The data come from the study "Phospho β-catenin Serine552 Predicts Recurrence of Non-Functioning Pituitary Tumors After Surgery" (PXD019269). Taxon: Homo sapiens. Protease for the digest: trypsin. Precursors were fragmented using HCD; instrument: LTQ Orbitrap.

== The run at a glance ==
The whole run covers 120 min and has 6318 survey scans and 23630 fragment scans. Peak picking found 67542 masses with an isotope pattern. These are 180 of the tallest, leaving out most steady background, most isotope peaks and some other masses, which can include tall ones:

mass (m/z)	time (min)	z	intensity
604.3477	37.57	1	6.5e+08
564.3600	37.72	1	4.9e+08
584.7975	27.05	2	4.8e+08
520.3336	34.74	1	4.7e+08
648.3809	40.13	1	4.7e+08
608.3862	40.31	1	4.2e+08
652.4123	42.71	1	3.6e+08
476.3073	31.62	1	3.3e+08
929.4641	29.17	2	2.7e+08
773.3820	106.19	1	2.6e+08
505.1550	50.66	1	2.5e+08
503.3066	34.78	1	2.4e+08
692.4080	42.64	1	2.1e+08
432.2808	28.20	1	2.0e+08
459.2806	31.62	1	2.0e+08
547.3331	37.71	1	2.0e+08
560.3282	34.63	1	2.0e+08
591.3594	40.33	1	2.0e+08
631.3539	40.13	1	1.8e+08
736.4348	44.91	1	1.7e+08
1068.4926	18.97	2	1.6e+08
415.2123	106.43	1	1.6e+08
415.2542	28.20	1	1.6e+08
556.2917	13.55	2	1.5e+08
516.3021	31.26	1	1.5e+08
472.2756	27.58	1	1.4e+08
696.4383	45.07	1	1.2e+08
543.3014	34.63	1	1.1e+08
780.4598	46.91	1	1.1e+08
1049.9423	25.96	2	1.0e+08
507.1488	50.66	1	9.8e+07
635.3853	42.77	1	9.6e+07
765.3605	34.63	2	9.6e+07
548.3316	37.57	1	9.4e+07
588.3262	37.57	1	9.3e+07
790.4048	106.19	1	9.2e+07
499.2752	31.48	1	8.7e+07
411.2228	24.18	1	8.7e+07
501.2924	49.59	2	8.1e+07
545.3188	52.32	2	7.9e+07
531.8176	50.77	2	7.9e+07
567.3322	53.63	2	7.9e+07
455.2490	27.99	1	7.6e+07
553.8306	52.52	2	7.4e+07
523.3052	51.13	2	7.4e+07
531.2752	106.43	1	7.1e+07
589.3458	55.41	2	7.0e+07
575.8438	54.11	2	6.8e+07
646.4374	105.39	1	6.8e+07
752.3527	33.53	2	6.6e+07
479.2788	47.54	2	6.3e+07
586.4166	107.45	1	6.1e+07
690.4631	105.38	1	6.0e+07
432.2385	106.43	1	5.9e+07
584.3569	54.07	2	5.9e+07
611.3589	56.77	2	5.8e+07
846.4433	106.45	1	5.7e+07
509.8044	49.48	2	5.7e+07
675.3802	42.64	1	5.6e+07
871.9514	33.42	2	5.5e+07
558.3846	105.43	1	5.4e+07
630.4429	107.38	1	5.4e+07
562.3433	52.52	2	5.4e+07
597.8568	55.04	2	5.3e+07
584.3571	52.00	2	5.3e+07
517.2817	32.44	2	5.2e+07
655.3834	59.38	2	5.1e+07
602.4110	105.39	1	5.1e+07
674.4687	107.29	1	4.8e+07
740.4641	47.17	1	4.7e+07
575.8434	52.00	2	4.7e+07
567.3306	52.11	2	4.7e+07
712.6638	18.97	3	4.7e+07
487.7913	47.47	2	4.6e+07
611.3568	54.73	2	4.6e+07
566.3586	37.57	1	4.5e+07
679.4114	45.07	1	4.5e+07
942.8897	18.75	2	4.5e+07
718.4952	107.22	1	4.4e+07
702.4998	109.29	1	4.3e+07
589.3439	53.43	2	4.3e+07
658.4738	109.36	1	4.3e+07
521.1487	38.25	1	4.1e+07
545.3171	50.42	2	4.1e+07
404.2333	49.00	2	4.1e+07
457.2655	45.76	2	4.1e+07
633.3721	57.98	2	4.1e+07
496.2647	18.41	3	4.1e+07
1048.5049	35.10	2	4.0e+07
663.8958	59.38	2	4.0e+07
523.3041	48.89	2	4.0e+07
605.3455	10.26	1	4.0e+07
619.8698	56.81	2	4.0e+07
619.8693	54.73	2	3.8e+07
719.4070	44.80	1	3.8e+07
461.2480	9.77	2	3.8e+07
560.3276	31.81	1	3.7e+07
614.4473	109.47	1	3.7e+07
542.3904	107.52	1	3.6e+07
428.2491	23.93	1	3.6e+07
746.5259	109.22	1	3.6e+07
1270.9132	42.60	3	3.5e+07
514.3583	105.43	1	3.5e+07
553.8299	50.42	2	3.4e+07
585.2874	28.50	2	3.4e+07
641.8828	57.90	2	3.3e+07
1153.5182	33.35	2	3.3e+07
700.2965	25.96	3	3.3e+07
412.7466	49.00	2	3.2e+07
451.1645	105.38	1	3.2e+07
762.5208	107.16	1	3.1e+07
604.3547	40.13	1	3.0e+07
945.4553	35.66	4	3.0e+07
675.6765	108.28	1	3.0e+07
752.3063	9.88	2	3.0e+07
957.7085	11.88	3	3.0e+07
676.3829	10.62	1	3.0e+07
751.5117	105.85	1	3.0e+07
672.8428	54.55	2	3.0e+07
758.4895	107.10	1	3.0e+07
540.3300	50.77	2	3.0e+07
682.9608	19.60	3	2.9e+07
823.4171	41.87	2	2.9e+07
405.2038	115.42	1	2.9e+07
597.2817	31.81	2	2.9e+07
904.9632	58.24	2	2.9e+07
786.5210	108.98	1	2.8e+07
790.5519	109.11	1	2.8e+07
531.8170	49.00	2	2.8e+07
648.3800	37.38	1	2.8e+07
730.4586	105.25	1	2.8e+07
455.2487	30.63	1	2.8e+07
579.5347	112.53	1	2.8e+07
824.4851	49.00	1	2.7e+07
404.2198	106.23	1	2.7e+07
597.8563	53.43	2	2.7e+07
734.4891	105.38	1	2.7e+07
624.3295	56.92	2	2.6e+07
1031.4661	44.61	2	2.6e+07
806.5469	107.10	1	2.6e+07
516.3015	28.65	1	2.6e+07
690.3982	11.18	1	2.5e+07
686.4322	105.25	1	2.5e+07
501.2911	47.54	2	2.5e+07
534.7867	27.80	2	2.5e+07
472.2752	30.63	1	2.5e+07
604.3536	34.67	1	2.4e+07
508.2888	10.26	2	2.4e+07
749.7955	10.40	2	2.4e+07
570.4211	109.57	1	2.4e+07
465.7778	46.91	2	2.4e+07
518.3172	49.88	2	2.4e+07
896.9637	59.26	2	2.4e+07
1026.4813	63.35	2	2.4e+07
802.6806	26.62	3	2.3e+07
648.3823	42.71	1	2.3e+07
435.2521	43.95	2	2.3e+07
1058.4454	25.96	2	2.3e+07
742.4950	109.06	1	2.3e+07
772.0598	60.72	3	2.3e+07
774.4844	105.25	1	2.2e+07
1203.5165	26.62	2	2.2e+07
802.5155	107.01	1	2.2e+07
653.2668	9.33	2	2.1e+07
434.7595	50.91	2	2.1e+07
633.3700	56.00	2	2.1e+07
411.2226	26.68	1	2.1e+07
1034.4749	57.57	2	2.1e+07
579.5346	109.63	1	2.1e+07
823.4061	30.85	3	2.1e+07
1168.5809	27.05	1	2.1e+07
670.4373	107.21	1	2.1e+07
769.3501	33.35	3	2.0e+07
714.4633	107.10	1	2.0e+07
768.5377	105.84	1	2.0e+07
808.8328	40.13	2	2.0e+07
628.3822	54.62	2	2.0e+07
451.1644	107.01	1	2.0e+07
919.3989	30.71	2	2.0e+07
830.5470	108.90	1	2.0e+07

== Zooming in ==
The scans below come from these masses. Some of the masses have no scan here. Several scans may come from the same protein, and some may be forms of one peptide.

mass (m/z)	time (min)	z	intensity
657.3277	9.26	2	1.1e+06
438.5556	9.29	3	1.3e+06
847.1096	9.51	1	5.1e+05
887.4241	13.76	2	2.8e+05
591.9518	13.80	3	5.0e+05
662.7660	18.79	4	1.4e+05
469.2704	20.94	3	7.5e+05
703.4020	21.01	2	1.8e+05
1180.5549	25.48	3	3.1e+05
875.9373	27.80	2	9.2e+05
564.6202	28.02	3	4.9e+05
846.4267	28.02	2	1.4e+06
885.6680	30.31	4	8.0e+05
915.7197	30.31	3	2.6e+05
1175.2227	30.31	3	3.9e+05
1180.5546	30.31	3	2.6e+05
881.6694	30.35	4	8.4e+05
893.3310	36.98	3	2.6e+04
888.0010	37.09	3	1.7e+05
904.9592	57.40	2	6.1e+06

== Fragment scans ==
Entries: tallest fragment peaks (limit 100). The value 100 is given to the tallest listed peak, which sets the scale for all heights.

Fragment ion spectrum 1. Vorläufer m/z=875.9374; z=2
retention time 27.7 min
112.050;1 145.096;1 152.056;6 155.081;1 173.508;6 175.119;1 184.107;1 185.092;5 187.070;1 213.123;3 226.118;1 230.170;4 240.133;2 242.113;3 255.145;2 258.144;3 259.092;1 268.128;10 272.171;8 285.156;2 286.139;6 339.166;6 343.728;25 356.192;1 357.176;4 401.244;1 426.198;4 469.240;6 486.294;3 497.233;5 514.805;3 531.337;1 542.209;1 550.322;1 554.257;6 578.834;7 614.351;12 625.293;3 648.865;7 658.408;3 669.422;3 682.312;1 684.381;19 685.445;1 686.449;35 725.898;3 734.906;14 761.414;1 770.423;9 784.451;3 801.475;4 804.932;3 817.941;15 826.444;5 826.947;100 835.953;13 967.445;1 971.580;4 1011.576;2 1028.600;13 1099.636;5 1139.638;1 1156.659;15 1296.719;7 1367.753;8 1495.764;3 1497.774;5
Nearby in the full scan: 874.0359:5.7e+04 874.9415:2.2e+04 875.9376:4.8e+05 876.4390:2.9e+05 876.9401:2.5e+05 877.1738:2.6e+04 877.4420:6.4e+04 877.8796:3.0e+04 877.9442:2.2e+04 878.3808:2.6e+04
Peaks accounted for:
- y(1), 175.119
- b(2), 185.092
- cleaved tag, 230.170
- y(2)-17, 255.145
- a(3), 258.144
- b(3)-18, 268.128
- y(2), 272.171
- b(3), 286.139
- b(4)-18, 339.166
- b(4), 357.176
- b(5)-98, 426.198
- b(6)-98, 497.233
- y(8)^2, 514.805
- y(9)^2, 550.322
- b(7)-98, 554.257
- y(10)^2, 578.834
- y(11)^2, 614.351
- b(8)-98, 625.293
- y(12)-98^2, 648.865
- y(4)-17, 669.422
- b(9)-98, 682.312
- y(13)-98^2, 684.381
- y(4), 686.449
- y(14)-98^2, 734.906
- y(15)-98^2, 770.423
- y(5)-17, 784.451
- y(5), 801.475
- precursor-98^2, 826.947
- b(12)-98, 967.445
- y(7), 971.580
- y(8)-17, 1011.576
- y(8), 1028.600
- y(9), 1099.636
- y(10)-17, 1139.638
- y(10), 1156.659
- y(12)-98, 1296.719
- y(13)-98, 1367.753
Suggested sequence: (+42.01)-AATAS(+79.97)AGAGGIDGK(+229.16)PR
P(correct): 0.99
Alternative assignments: none found

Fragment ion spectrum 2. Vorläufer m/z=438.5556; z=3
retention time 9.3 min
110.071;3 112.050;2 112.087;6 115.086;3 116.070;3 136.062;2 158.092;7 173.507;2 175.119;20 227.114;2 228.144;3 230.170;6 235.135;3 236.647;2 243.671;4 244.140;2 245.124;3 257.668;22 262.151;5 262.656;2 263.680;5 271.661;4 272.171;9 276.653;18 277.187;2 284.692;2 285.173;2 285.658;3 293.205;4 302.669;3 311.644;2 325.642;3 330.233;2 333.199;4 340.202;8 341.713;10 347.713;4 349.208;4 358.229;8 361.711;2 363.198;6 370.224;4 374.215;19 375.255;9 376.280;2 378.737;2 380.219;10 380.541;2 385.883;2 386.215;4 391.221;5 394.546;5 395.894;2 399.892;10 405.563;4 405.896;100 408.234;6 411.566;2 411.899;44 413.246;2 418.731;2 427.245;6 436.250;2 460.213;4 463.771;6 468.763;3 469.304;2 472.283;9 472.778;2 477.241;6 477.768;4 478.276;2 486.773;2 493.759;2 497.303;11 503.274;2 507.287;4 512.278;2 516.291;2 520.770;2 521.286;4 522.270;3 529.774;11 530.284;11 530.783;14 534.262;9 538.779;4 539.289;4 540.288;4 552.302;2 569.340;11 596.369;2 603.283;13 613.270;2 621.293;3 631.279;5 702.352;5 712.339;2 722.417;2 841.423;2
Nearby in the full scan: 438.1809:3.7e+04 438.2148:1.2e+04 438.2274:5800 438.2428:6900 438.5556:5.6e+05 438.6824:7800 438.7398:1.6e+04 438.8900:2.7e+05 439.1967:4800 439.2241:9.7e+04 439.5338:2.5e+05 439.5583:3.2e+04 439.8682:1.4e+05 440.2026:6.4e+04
Peaks accounted for:
- immonium R-17, 112.087
- y(1)-17, 158.092
- y(1), 175.119
- cleaved tag, 230.170
- y(2)-18, 244.140
- y(2)-17, 245.124
- b(2)^2, 257.668
- y(2), 262.151
- a(1), 330.233
- b(4)-98^2, 341.713
- b(1), 358.229
- y(3), 363.198
- b(5)-98^2, 370.224
- precursor-98^3, 405.896
- b(6)-98^2, 427.245
- y(4)-17, 460.213
- y(4), 477.241
- b(7)-98^2, 477.768
- b(2)-17, 497.303
- b(8)-98^2, 521.286
- y(5), 534.262
- b(3)-17, 596.369
- y(6)-98, 603.283
- y(7)-98, 702.352
Suggested sequence: (+229.16)-QRVS(+79.97)GNTSR
P(correct): 0.99
Alternative assignments: none found

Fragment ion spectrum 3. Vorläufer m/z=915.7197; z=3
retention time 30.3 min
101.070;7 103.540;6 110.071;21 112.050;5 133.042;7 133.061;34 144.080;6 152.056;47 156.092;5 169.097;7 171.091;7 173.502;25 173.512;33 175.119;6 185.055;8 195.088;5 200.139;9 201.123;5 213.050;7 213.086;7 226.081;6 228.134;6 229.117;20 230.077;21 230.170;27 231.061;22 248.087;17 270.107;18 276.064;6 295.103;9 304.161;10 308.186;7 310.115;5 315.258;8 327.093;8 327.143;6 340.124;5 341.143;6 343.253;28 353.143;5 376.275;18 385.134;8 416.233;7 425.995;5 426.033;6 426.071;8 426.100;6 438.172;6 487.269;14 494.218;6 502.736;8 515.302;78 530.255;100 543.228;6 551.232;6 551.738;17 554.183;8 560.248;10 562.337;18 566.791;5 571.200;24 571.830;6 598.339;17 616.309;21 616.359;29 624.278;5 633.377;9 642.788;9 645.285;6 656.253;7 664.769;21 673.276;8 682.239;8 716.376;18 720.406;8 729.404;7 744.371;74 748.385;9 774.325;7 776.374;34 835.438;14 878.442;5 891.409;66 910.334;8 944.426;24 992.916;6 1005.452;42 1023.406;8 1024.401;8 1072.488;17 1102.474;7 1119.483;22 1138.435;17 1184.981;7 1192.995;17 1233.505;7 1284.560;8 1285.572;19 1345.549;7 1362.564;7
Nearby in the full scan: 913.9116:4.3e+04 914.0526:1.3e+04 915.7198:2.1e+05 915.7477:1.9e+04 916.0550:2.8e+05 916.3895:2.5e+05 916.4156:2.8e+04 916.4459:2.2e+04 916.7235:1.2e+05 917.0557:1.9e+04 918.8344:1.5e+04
Peaks accounted for:
- immonium Q, 101.070
- immonium H, 110.071
- immonium C(cam), 133.042
- y(1), 133.061
- y(2)-18, 230.077
- cleaved tag, 230.170
- y(2)-17, 231.061
- y(2), 248.087
- DGH internal, 310.115
- a(1), 315.258
- b(1), 343.253
- DGHQ internal, 438.172
- b(3), 515.302
- b(4)-18, 598.339
- b(4), 616.359
- a(5), 748.385
- b(5), 776.374
- b(6), 891.409
- b(7), 1005.452
- b(8)-17, 1102.474
- b(8), 1119.483
- y(10)-17, 1138.435
- b(19)^2, 1192.995
- b(10)-17, 1345.549
- b(10), 1362.564
Suggested sequence: (+229.16)-IGDTC(+57.02)DNNQDIDEDGHQNNLDN
P(correct): 0.99
Alternative assignments: none found

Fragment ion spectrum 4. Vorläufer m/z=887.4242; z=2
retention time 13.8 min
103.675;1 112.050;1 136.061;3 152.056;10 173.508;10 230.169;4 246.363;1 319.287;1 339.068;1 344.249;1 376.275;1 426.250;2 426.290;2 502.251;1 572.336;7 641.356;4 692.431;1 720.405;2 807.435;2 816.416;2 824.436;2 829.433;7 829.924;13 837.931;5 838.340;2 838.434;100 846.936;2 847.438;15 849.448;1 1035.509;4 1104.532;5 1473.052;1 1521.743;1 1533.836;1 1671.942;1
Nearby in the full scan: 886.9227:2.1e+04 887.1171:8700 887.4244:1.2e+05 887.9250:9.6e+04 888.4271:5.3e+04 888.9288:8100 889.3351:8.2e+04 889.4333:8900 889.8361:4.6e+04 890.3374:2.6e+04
Peaks accounted for:
- cleaved tag, 230.169
- y(1), 376.275
- b(3), 572.336
- b(4)-98, 641.356
- y(4), 720.405
- precursor-98^2, 838.434
- y(5), 849.448
- y(7), 1035.509
- y(8)-98, 1104.532
Suggested sequence: (+229.16)-RADS(+79.97)GEEENTK(+229.16)
P(correct): 0.99
Alternative assignments: none found

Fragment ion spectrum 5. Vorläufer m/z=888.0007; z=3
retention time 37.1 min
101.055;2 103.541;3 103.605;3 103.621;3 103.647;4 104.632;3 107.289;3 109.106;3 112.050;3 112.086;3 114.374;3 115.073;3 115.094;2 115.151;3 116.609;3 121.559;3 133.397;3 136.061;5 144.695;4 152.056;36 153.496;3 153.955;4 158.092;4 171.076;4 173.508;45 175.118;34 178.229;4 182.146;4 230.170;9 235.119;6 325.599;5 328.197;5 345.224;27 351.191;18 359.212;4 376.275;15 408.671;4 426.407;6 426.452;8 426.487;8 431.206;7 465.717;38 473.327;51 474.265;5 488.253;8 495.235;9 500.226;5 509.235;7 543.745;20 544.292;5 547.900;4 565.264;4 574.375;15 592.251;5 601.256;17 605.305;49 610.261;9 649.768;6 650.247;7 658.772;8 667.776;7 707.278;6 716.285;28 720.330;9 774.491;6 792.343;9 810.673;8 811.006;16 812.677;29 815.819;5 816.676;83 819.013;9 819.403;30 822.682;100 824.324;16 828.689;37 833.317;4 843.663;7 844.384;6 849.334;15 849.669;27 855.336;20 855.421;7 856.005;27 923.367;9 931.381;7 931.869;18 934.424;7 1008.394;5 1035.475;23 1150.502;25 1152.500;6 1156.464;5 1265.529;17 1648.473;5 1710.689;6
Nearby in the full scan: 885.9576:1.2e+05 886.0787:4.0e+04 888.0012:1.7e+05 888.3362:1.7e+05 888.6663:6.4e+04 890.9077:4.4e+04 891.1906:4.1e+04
Peaks accounted for:
- immonium R-17, 112.086
- y(1)-17, 158.092
- y(1), 175.118
- cleaved tag, 230.170
- y(3)-17, 328.197
- y(3), 345.224
- b(4)^2, 351.191
- b(1), 359.212
- b(5)^2, 431.206
- b(6)-98^2, 465.717
- y(4), 474.265
- b(2), 488.253
- b(7)-98^2, 509.235
- y(5), 605.305
- b(9)-98^2, 650.247
- y(6), 720.330
- y(7), 819.403
- b(5)-17, 844.384
- precursor-98^3, 855.336
- y(8), 934.424
- y(9), 1035.475
- y(10), 1150.502
- y(11), 1265.529
Suggested sequence: (+229.16)-EEGRC(+57.02)S(+79.97)SS(+79.97)DDDTDVDMEGLR
P(correct): 0.80
Alternative assignments: (+229.16)-EEGRC(+57.02)S(+79.97)S(+79.97)SDDDTDVDMEGLR, 0.10; (+229.16)-EEGRC(+57.02)SS(+79.97)S(+79.97)DDDTDVDMEGLR, 0.05
Positional isomers that this scan does not fully resolve.

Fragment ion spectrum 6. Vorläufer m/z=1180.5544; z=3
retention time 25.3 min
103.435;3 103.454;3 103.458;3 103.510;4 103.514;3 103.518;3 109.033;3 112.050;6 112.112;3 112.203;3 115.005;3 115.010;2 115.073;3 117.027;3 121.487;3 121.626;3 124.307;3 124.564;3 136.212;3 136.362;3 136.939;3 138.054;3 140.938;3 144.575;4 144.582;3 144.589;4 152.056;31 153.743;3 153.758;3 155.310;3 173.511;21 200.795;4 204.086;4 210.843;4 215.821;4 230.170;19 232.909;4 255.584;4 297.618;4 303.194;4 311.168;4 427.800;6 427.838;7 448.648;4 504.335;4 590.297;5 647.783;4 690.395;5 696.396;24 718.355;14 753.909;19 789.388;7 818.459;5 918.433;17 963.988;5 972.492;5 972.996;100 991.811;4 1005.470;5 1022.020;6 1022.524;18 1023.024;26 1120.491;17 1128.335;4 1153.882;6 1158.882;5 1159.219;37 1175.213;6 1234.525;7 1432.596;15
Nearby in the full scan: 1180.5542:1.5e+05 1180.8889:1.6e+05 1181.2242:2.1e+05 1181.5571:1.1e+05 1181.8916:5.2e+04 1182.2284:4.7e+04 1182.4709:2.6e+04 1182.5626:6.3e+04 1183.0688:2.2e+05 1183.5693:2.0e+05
Peaks accounted for:
- cleaved tag, 230.170
- y(2), 504.335
- b(4), 590.297
- y(4), 690.395
- y(9)^2, 696.396
- b(5), 718.355
- y(10)^2, 753.909
- b(6), 789.388
- y(6), 818.459
- b(7), 918.433
- y(14)-18^2, 963.988
- y(14)^2, 972.996
- b(8), 1005.470
- y(15)^2, 1022.524
- y(15)^2 13C, 1023.024
- b(9), 1120.491
- precursor-64^3, 1159.219
- b(10), 1234.525
- b(12)-64, 1432.596
Suggested sequence: (+229.16)-GSSEQAESDNM(+15.99)DVPPEDDSK(+229.16)EGAGEQK(+229.16)
P(correct): 0.99
Alternative assignments: none found

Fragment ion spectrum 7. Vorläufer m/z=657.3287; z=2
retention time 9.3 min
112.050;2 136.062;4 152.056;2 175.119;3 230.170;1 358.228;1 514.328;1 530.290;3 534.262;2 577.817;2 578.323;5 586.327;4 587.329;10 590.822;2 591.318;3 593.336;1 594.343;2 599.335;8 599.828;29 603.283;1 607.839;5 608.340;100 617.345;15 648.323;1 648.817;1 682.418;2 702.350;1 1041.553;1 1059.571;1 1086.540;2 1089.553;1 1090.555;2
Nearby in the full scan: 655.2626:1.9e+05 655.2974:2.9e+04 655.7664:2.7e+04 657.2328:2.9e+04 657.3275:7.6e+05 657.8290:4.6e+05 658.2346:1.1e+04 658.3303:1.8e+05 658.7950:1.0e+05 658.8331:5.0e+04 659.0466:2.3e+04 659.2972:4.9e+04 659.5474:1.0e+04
The same neutral mass as scan 2, in a different charge state and at about the same time. The peaks in common include scan 2's b(1), y(1) and y(5).
Peaks accounted for:
- y(1), 175.119
- cleaved tag, 230.170
- b(1), 358.228
- b(2), 514.328
- y(5), 534.262
- y(6)-98, 603.283
- precursor-98^2, 608.340
- precursor-18^2, 648.323
- precursor-17^2, 648.817
- b(4)-98, 682.418
- y(7)-98, 702.350
- b(8)-98, 1041.553
Suggested sequence: (+229.16)-QRVS(+79.97)GNTSR
P(correct): 0.95
Alternative assignments: none found

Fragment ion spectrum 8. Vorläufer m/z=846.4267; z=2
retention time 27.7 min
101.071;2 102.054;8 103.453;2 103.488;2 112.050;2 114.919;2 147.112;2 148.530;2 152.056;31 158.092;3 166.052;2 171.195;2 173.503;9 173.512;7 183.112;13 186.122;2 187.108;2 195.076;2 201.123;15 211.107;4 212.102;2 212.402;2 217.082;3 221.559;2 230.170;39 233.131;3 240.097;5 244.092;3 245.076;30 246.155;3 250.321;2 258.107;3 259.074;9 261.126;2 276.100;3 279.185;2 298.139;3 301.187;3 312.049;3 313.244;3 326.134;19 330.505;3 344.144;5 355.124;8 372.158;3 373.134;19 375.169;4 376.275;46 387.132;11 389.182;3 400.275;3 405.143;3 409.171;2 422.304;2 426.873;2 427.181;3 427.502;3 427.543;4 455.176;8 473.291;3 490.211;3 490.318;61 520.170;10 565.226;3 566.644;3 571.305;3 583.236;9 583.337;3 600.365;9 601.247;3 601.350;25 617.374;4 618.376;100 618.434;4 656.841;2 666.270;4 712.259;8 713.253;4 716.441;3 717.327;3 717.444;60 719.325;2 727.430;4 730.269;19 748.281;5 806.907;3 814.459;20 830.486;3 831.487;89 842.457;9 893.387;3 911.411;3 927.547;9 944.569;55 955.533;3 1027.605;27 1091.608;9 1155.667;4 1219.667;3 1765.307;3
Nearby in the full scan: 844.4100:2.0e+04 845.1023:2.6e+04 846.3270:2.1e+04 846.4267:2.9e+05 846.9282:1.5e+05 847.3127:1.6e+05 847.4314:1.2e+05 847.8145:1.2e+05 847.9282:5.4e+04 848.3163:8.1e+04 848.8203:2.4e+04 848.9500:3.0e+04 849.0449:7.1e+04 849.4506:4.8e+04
Peaks accounted for:
- immonium Q, 101.071
- a(1), 102.054
- a(2), 201.123
- b(2)-18, 211.107
- DE-28 internal, 217.082
- cleaved tag, 230.170
- M(+15.99)L-28 internal, 233.131
- EQ-18 internal, 240.097
- DE internal, 245.076
- EQ internal, 258.107
- M(+15.99)L internal, 261.126
- QM(+15.99) internal, 276.100
- b(3)-18, 326.134
- b(3), 344.144
- DEQ-18 internal, 355.124
- DEQ internal, 373.134
- M(+15.99)LN internal, 375.169
- y(1), 376.275
- EQM(+15.99)-18 internal, 387.132
- QM(+15.99)L internal, 389.182
- EQM(+15.99) internal, 405.143
- b(4)-18, 455.176
- y(2)-17, 473.291
- y(2), 490.318
- DEQM(+15.99) internal, 520.170
- b(5)-18, 583.236
- y(3)-18, 600.365
- b(5), 601.247
- y(3)-17, 601.350
- y(3), 618.376
- y(4), 717.444
- b(6)-18, 730.269
- b(6), 748.281
- y(5)-17, 814.459
- y(5), 831.487
- b(8)-64, 911.411
- y(6)-17, 927.547
- y(6), 944.569
- y(7)-64, 1027.605
- y(7), 1091.608
- y(8)-64, 1155.667
- y(8), 1219.667
Suggested sequence: EVDEQM(+15.99)LNVQNK(+229.16)
P(correct): 0.99
Alternative assignments: none found

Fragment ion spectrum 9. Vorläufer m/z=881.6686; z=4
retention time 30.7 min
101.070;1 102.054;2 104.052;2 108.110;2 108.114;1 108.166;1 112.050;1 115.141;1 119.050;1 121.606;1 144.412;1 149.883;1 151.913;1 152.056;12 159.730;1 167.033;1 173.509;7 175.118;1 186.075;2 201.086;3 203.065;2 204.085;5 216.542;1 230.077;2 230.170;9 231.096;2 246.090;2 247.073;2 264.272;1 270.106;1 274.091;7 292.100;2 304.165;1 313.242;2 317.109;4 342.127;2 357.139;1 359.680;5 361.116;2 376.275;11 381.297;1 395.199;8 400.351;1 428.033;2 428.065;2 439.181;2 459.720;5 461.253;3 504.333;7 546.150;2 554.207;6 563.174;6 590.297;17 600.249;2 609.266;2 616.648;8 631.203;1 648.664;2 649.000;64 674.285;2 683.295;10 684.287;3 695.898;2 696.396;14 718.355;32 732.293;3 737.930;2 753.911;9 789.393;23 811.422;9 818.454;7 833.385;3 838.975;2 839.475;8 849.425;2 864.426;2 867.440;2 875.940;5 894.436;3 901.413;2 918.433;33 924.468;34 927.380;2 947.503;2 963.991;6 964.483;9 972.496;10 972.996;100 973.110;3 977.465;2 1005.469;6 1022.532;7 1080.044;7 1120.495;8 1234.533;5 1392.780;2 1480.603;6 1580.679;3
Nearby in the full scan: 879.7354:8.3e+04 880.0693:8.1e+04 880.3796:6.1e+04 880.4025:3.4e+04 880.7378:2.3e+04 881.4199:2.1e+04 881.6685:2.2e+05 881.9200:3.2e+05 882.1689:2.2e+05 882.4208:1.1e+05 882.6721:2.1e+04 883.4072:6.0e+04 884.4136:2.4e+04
Relative to scan 6, this peptide measures about 16.00 Da lighter. Shared peaks include scan 6's b(9), b(10), y(2), y(6), y(9)^2, y(10)^2, y(14)^2 and y(15)^2.
Peaks accounted for:
- immonium Q, 101.070
- immonium E, 102.054
- immonium M, 104.052
- AE internal, 201.086
- SD internal, 203.065
- DN internal, 230.077
- cleaved tag, 230.170
- NM internal, 246.090
- MD internal, 247.073
- SDN internal, 317.109
- PED internal, 342.127
- DNM internal, 361.116
- y(1), 376.275
- PPED internal, 439.181
- b(3), 461.253
- y(2), 504.333
- PPEDD internal, 554.207
- b(4), 590.297
- y(13)^3, 616.648
- y(14)^3, 649.000
- y(9)^2, 696.396
- b(5), 718.355
- y(10)^2, 753.911
- b(6), 789.393
- y(11)^2, 811.422
- y(6), 818.454
- y(12)-17^2, 867.440
- y(12)^2, 875.940
- b(7)-17, 901.413
- b(7), 918.433
- y(13)^2, 924.468
- y(7), 947.503
- y(14)-18^2, 963.991
- y(14)-17^2, 964.483
- y(14)^2, 972.996
- a(8), 977.465
- b(8), 1005.469
- y(15)^2, 1022.532
- y(16)^2, 1080.044
- b(9), 1120.495
- b(10), 1234.533
- b(12), 1480.603
Suggested sequence: (+229.16)-GSSEQAESDNMDVPPEDDSK(+229.16)EGAGEQK(+229.16)
P(correct): 0.99
Alternative assignments: none found

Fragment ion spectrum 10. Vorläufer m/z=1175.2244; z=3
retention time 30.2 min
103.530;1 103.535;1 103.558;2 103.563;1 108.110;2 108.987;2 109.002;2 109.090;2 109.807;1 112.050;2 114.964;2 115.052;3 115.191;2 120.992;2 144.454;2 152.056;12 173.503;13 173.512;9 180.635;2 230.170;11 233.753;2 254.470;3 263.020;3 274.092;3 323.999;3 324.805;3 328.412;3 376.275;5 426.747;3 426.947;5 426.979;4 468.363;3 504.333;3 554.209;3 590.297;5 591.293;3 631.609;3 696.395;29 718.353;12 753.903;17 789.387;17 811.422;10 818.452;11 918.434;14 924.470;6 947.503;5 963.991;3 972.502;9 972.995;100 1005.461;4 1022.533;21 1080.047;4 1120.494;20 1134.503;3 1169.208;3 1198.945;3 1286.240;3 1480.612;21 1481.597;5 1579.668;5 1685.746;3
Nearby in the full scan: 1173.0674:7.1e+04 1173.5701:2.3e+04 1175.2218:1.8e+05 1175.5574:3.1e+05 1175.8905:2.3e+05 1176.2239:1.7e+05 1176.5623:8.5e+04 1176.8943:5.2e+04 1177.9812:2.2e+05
Same neutral mass as scan 9, at another charge and at about the same time. The peaks in common include that scan's y(7), y(9)^2, y(10)^2, y(11)^2, y(13)^2, y(14)^2, y(15)^2 and y(16)^2.
Peaks accounted for:
- cleaved tag, 230.170
- y(1), 376.275
- y(2), 504.333
- PPEDD internal, 554.209
- b(4), 590.297
- y(9)^2, 696.395
- b(5), 718.353
- y(10)^2, 753.903
- b(6), 789.387
- y(11)^2, 811.422
- y(6), 818.452
- b(7), 918.434
- y(13)^2, 924.470
- y(7), 947.503
- y(14)-18^2, 963.991
- y(14)^2, 972.995
- b(8), 1005.461
- y(15)^2, 1022.533
- y(16)^2, 1080.047
- b(9), 1120.494
- precursor-18^3, 1169.208
- b(12), 1480.612
- b(13), 1579.668
Suggested sequence: (+229.16)-GSSEQAESDNMDVPPEDDSK(+229.16)EGAGEQK(+229.16)
P(correct): 0.99
Alternative assignments: none found

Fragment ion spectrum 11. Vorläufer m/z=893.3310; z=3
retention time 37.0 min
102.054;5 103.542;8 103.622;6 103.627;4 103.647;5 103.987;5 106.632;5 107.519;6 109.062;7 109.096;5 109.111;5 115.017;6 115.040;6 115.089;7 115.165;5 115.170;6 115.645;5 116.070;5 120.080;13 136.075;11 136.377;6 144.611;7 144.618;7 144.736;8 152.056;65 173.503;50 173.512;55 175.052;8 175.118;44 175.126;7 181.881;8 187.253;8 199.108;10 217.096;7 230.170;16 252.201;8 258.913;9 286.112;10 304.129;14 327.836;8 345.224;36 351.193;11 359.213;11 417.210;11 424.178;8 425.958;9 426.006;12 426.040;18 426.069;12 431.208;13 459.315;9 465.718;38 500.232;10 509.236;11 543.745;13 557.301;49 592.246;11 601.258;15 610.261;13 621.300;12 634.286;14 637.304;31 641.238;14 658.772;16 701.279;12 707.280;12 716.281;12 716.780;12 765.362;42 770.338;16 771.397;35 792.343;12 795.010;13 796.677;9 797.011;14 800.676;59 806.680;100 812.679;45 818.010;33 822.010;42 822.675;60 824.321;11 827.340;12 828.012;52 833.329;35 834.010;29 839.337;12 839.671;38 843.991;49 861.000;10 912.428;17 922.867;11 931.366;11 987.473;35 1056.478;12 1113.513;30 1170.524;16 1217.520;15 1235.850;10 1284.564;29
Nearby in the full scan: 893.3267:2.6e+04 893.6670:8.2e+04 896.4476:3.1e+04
Peaks accounted for:
- immonium E, 102.054
- y(1), 175.118
- cleaved tag, 230.170
- y(3), 345.224
- b(4)^2, 351.193
- b(1), 359.213
- b(5)^2, 431.208
- b(6)-98^2, 465.718
- b(7)-98^2, 509.236
- y(5)-64, 557.301
- b(9)-98^2, 610.261
- y(5), 621.300
- y(7)-64, 771.397
Suggested sequence: (+229.16)-EEGRC(+57.02)S(+79.97)SSDDDT(+79.97)DVDM(+15.99)EGLR
P(correct): 0.80
Alternative assignments: none found

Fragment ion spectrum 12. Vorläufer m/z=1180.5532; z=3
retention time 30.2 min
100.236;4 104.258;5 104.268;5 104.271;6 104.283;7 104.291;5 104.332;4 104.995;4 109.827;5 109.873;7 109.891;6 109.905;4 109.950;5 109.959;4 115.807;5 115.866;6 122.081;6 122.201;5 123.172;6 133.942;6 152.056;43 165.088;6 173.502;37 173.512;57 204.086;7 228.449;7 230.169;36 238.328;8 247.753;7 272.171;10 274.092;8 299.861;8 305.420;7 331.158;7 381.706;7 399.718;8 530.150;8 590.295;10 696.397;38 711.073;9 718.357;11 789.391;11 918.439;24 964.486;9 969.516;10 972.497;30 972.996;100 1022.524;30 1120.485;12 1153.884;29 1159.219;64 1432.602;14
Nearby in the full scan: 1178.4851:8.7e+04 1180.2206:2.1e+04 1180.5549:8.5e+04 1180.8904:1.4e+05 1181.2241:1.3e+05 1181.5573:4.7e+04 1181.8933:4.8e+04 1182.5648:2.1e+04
Same precursor as scan 6, but 5 min later. Recurring here: that scan's b(4), b(5), b(6), b(7), b(9), y(9)^2, y(14)^2 and y(15)^2.
Peaks accounted for:
- cleaved tag, 230.169
- b(4), 590.295
- y(9)^2, 696.397
- b(5), 718.357
- b(6), 789.391
- b(7), 918.439
- y(14)-17^2, 964.486
- y(14)^2, 972.996
- y(15)^2, 1022.524
- b(9), 1120.485
- precursor-64^3, 1159.219
- b(12)-64, 1432.602
Suggested sequence: (+229.16)-GSSEQAESDNM(+15.99)DVPPEDDSK(+229.16)EGAGEQK(+229.16)
P(correct): 0.90
Alternative assignments: none found

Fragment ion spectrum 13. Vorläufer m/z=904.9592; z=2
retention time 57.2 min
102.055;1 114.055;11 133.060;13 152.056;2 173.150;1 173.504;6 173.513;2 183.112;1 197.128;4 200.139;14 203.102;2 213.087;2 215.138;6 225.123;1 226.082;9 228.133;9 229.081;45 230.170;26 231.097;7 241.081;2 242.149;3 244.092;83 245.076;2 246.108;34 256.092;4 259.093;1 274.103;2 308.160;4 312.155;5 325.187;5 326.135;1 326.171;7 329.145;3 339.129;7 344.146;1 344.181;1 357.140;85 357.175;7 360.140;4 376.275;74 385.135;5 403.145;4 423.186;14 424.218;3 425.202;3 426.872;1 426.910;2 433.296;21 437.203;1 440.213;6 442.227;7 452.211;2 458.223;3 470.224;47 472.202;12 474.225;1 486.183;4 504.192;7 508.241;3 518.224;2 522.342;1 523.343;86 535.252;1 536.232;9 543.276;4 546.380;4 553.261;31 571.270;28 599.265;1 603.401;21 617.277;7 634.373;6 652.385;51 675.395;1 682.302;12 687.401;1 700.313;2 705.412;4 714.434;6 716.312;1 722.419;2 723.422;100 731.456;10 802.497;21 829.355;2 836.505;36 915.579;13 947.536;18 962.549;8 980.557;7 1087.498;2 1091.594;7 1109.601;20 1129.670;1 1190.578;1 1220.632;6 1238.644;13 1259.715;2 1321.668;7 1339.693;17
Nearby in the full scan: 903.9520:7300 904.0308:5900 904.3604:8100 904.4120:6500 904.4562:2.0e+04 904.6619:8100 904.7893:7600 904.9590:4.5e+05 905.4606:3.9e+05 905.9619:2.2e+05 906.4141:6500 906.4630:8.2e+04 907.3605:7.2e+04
Peaks accounted for:
- immonium E, 102.055
- b(1), 114.055
- LT-18 internal, 197.128
- QV-28 internal, 200.139
- TE-28 internal, 203.102
- TE-18 internal, 213.087
- LT internal, 215.138
- QV internal, 228.133
- b(2), 229.081
- cleaved tag, 230.170
- TE internal, 231.097
- EE-18 internal, 241.081
- QL internal, 242.149
- DQ internal, 244.092
- EE internal, 259.093
- LTE-18 internal, 326.171
- a(3), 329.145
- b(3)-18, 339.129
- LTE internal, 344.181
- b(3), 357.140
- DQL internal, 357.175
- TEE internal, 360.140
- y(1), 376.275
- a(4), 442.227
- b(4)-18, 452.211
- DQLT internal, 458.223
- b(4), 470.224
- y(2), 523.343
- a(5), 543.276
- b(5)-18, 553.261
- b(5), 571.270
- y(3)-18, 634.373
- y(3), 652.385
- b(6)-18, 682.302
- b(6), 700.313
- b(7), 829.355
- y(6)-18, 962.549
- y(6), 980.557
- y(7)-18, 1091.594
- y(7), 1109.601
- y(8)-18, 1220.632
- y(8), 1238.644
- y(9), 1339.693
Suggested sequence: (+42.01)-ADQLTEEQVTEFK(+229.16)
P(correct): 0.99
Alternative assignments: none found

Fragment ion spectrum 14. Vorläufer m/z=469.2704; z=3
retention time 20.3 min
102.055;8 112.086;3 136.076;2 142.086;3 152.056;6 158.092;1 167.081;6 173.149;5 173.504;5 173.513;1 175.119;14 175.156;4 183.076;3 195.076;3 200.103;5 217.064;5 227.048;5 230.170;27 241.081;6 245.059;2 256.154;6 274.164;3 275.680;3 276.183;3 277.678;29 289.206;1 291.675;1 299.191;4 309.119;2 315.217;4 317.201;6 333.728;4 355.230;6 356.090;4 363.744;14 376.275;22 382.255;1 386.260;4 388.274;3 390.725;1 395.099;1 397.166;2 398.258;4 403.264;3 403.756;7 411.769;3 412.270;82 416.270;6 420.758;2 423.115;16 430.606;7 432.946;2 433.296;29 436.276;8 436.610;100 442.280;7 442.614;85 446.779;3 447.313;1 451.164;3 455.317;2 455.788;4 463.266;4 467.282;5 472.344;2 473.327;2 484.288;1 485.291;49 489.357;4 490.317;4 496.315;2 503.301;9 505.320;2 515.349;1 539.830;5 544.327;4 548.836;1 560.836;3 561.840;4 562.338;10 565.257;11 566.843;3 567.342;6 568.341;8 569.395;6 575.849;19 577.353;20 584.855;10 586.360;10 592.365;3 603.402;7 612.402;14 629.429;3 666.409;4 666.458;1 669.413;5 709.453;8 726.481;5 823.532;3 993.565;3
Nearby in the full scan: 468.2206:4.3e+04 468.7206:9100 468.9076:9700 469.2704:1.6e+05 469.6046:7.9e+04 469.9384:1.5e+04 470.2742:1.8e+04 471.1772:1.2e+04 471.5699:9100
Peaks accounted for:
- immonium R-17, 112.086
- y(1)-17, 158.092
- y(1), 175.119
- cleaved tag, 230.170
- a(1), 289.206
- y(3)^2, 315.217
- b(1), 317.201
- y(4)-17^2, 355.230
- y(4)^2, 363.744
- a(2), 388.274
- b(2)-18, 398.258
- y(5)-17^2, 403.756
- y(5)^2, 412.270
- b(2), 416.270
- precursor-98^3, 436.610
- y(6)-98^2, 446.779
- PK(+229.16) internal, 455.317
- precursor-18^3, 463.266
- b(3)-98, 485.291
- y(7)-98^2, 496.315
- y(2)-17, 515.349
- b(3)-18, 565.257
- y(3)-17, 612.402
- y(3), 629.429
- y(4)-17, 709.453
- y(4), 726.481
- y(5), 823.532
Suggested sequence: (+229.16)-SVS(+79.97)PPPK(+229.16)R
P(correct): 0.98
Alternative assignments: none found

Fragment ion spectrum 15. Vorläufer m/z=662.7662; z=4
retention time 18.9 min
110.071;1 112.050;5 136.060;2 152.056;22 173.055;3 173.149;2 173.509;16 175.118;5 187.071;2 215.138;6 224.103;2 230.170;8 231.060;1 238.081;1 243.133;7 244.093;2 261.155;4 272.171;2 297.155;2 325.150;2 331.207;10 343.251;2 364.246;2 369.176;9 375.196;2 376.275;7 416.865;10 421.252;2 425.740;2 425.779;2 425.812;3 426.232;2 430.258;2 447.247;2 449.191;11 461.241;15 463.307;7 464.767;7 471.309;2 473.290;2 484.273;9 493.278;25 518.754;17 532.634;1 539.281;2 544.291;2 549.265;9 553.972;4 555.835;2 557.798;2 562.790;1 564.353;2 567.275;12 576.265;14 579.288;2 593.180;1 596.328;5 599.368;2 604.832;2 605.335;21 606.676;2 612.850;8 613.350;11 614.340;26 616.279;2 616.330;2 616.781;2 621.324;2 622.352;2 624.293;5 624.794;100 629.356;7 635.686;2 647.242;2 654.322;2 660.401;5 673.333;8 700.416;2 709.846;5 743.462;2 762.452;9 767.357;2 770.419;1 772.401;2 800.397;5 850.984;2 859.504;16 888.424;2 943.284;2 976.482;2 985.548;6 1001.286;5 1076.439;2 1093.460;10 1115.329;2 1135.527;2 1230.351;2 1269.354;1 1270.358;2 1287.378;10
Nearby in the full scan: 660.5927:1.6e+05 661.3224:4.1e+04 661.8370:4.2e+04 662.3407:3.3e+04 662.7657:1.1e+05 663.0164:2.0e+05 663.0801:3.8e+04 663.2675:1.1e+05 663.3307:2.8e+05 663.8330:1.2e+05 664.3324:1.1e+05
Peaks accounted for:
- immonium H, 110.071
- b(2), 173.055
- y(1), 175.118
- cleaved tag, 230.170
- b(3), 244.093
- y(8)^3, 416.865
- y(3), 449.191
- y(5)^2, 461.241
- y(6)^2, 518.754
- y(7)^2, 576.265
- b(11)-18^2, 606.676
- y(8)-17^2, 616.279
- y(8)-17^2 13C, 616.781
- y(8)^2, 624.794
- y(10)^2, 709.846
- y(11)^2, 767.357
- PDDK(+229.16)D internal, 800.397
- b(9), 1001.286
- b(10), 1115.329
- b(11), 1230.351
- b(12)-17, 1270.358
- b(12), 1287.378
Suggested sequence: GDAC(+57.02)DHDDDNDGIPDDK(+229.16)DNC(+57.02)R
P(correct): 0.99
Alternative assignments: none found

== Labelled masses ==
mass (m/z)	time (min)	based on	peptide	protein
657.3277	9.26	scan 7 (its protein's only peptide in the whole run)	(+229.16)-QRVS(+79.97)GNTSR	HNRNPC (rests on one peptide)
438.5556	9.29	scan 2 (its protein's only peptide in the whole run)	(+229.16)-QRVS(+79.97)GNTSR	HNRNPC (rests on one peptide)
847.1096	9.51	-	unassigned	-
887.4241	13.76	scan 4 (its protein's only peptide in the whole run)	(+229.16)-RADS(+79.97)GEEENTK(+229.16)	PBDC1 (rests on one peptide)
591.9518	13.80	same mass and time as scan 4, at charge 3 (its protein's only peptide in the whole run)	(+229.16)-RADS(+79.97)GEEENTK(+229.16)	PBDC1 (rests on one peptide)
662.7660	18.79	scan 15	GDAC(+57.02)DHDDDNDGIPDDK(+229.16)DNC(+57.02)R	THBS1
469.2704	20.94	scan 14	(+229.16)-SVS(+79.97)PPPK(+229.16)R	SRSF6
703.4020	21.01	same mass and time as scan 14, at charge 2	(+229.16)-SVS(+79.97)PPPK(+229.16)R	SRSF6
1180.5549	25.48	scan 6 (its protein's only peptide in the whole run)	(+229.16)-GSSEQAESDNM(+15.99)DVPPEDDSK(+229.16)EGAGEQK(+229.16)	ILF3 (rests on one peptide)
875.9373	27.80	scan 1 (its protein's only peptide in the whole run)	(+42.01)-AATAS(+79.97)AGAGGIDGK(+229.16)PR	SLC25A11 (rests on one peptide)
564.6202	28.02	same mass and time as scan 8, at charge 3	EVDEQM(+15.99)LNVQNK(+229.16)	TUBB4B (or a close relative)
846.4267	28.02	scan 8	EVDEQM(+15.99)LNVQNK(+229.16)	TUBB4B (or a close relative)
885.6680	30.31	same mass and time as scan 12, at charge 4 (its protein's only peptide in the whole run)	(+229.16)-GSSEQAESDNM(+15.99)DVPPEDDSK(+229.16)EGAGEQK(+229.16)	ILF3 (rests on one peptide)
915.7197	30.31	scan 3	(+229.16)-IGDTC(+57.02)DNNQDIDEDGHQNNLDN	THBS1
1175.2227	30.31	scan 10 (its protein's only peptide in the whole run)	(+229.16)-GSSEQAESDNMDVPPEDDSK(+229.16)EGAGEQK(+229.16)	ILF3 (rests on one peptide)
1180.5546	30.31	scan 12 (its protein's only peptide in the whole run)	(+229.16)-GSSEQAESDNM(+15.99)DVPPEDDSK(+229.16)EGAGEQK(+229.16)	ILF3 (rests on one peptide)
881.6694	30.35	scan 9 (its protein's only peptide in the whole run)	(+229.16)-GSSEQAESDNMDVPPEDDSK(+229.16)EGAGEQK(+229.16)	ILF3 (rests on one peptide)
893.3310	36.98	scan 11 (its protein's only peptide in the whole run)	(+229.16)-EEGRC(+57.02)S(+79.97)SSDDDT(+79.97)DVDM(+15.99)EGLR (uncertain)	PBXIP1, if the peptide is right (rests on one peptide)
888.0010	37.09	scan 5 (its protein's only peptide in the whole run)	(+229.16)-EEGRC(+57.02)S(+79.97)SS(+79.97)DDDTDVDMEGLR (site uncertain)	PBXIP1 (rests on one peptide)
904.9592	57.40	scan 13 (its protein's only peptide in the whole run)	(+42.01)-ADQLTEEQVTEFK(+229.16)	CALML3 (rests on one peptide)

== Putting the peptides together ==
- Scans 3 and 15: 2 peptides of Thrombospondin-1 (THBS1, P07996). These scans cover residues 852-873 and 891-911 of its 1170 residues.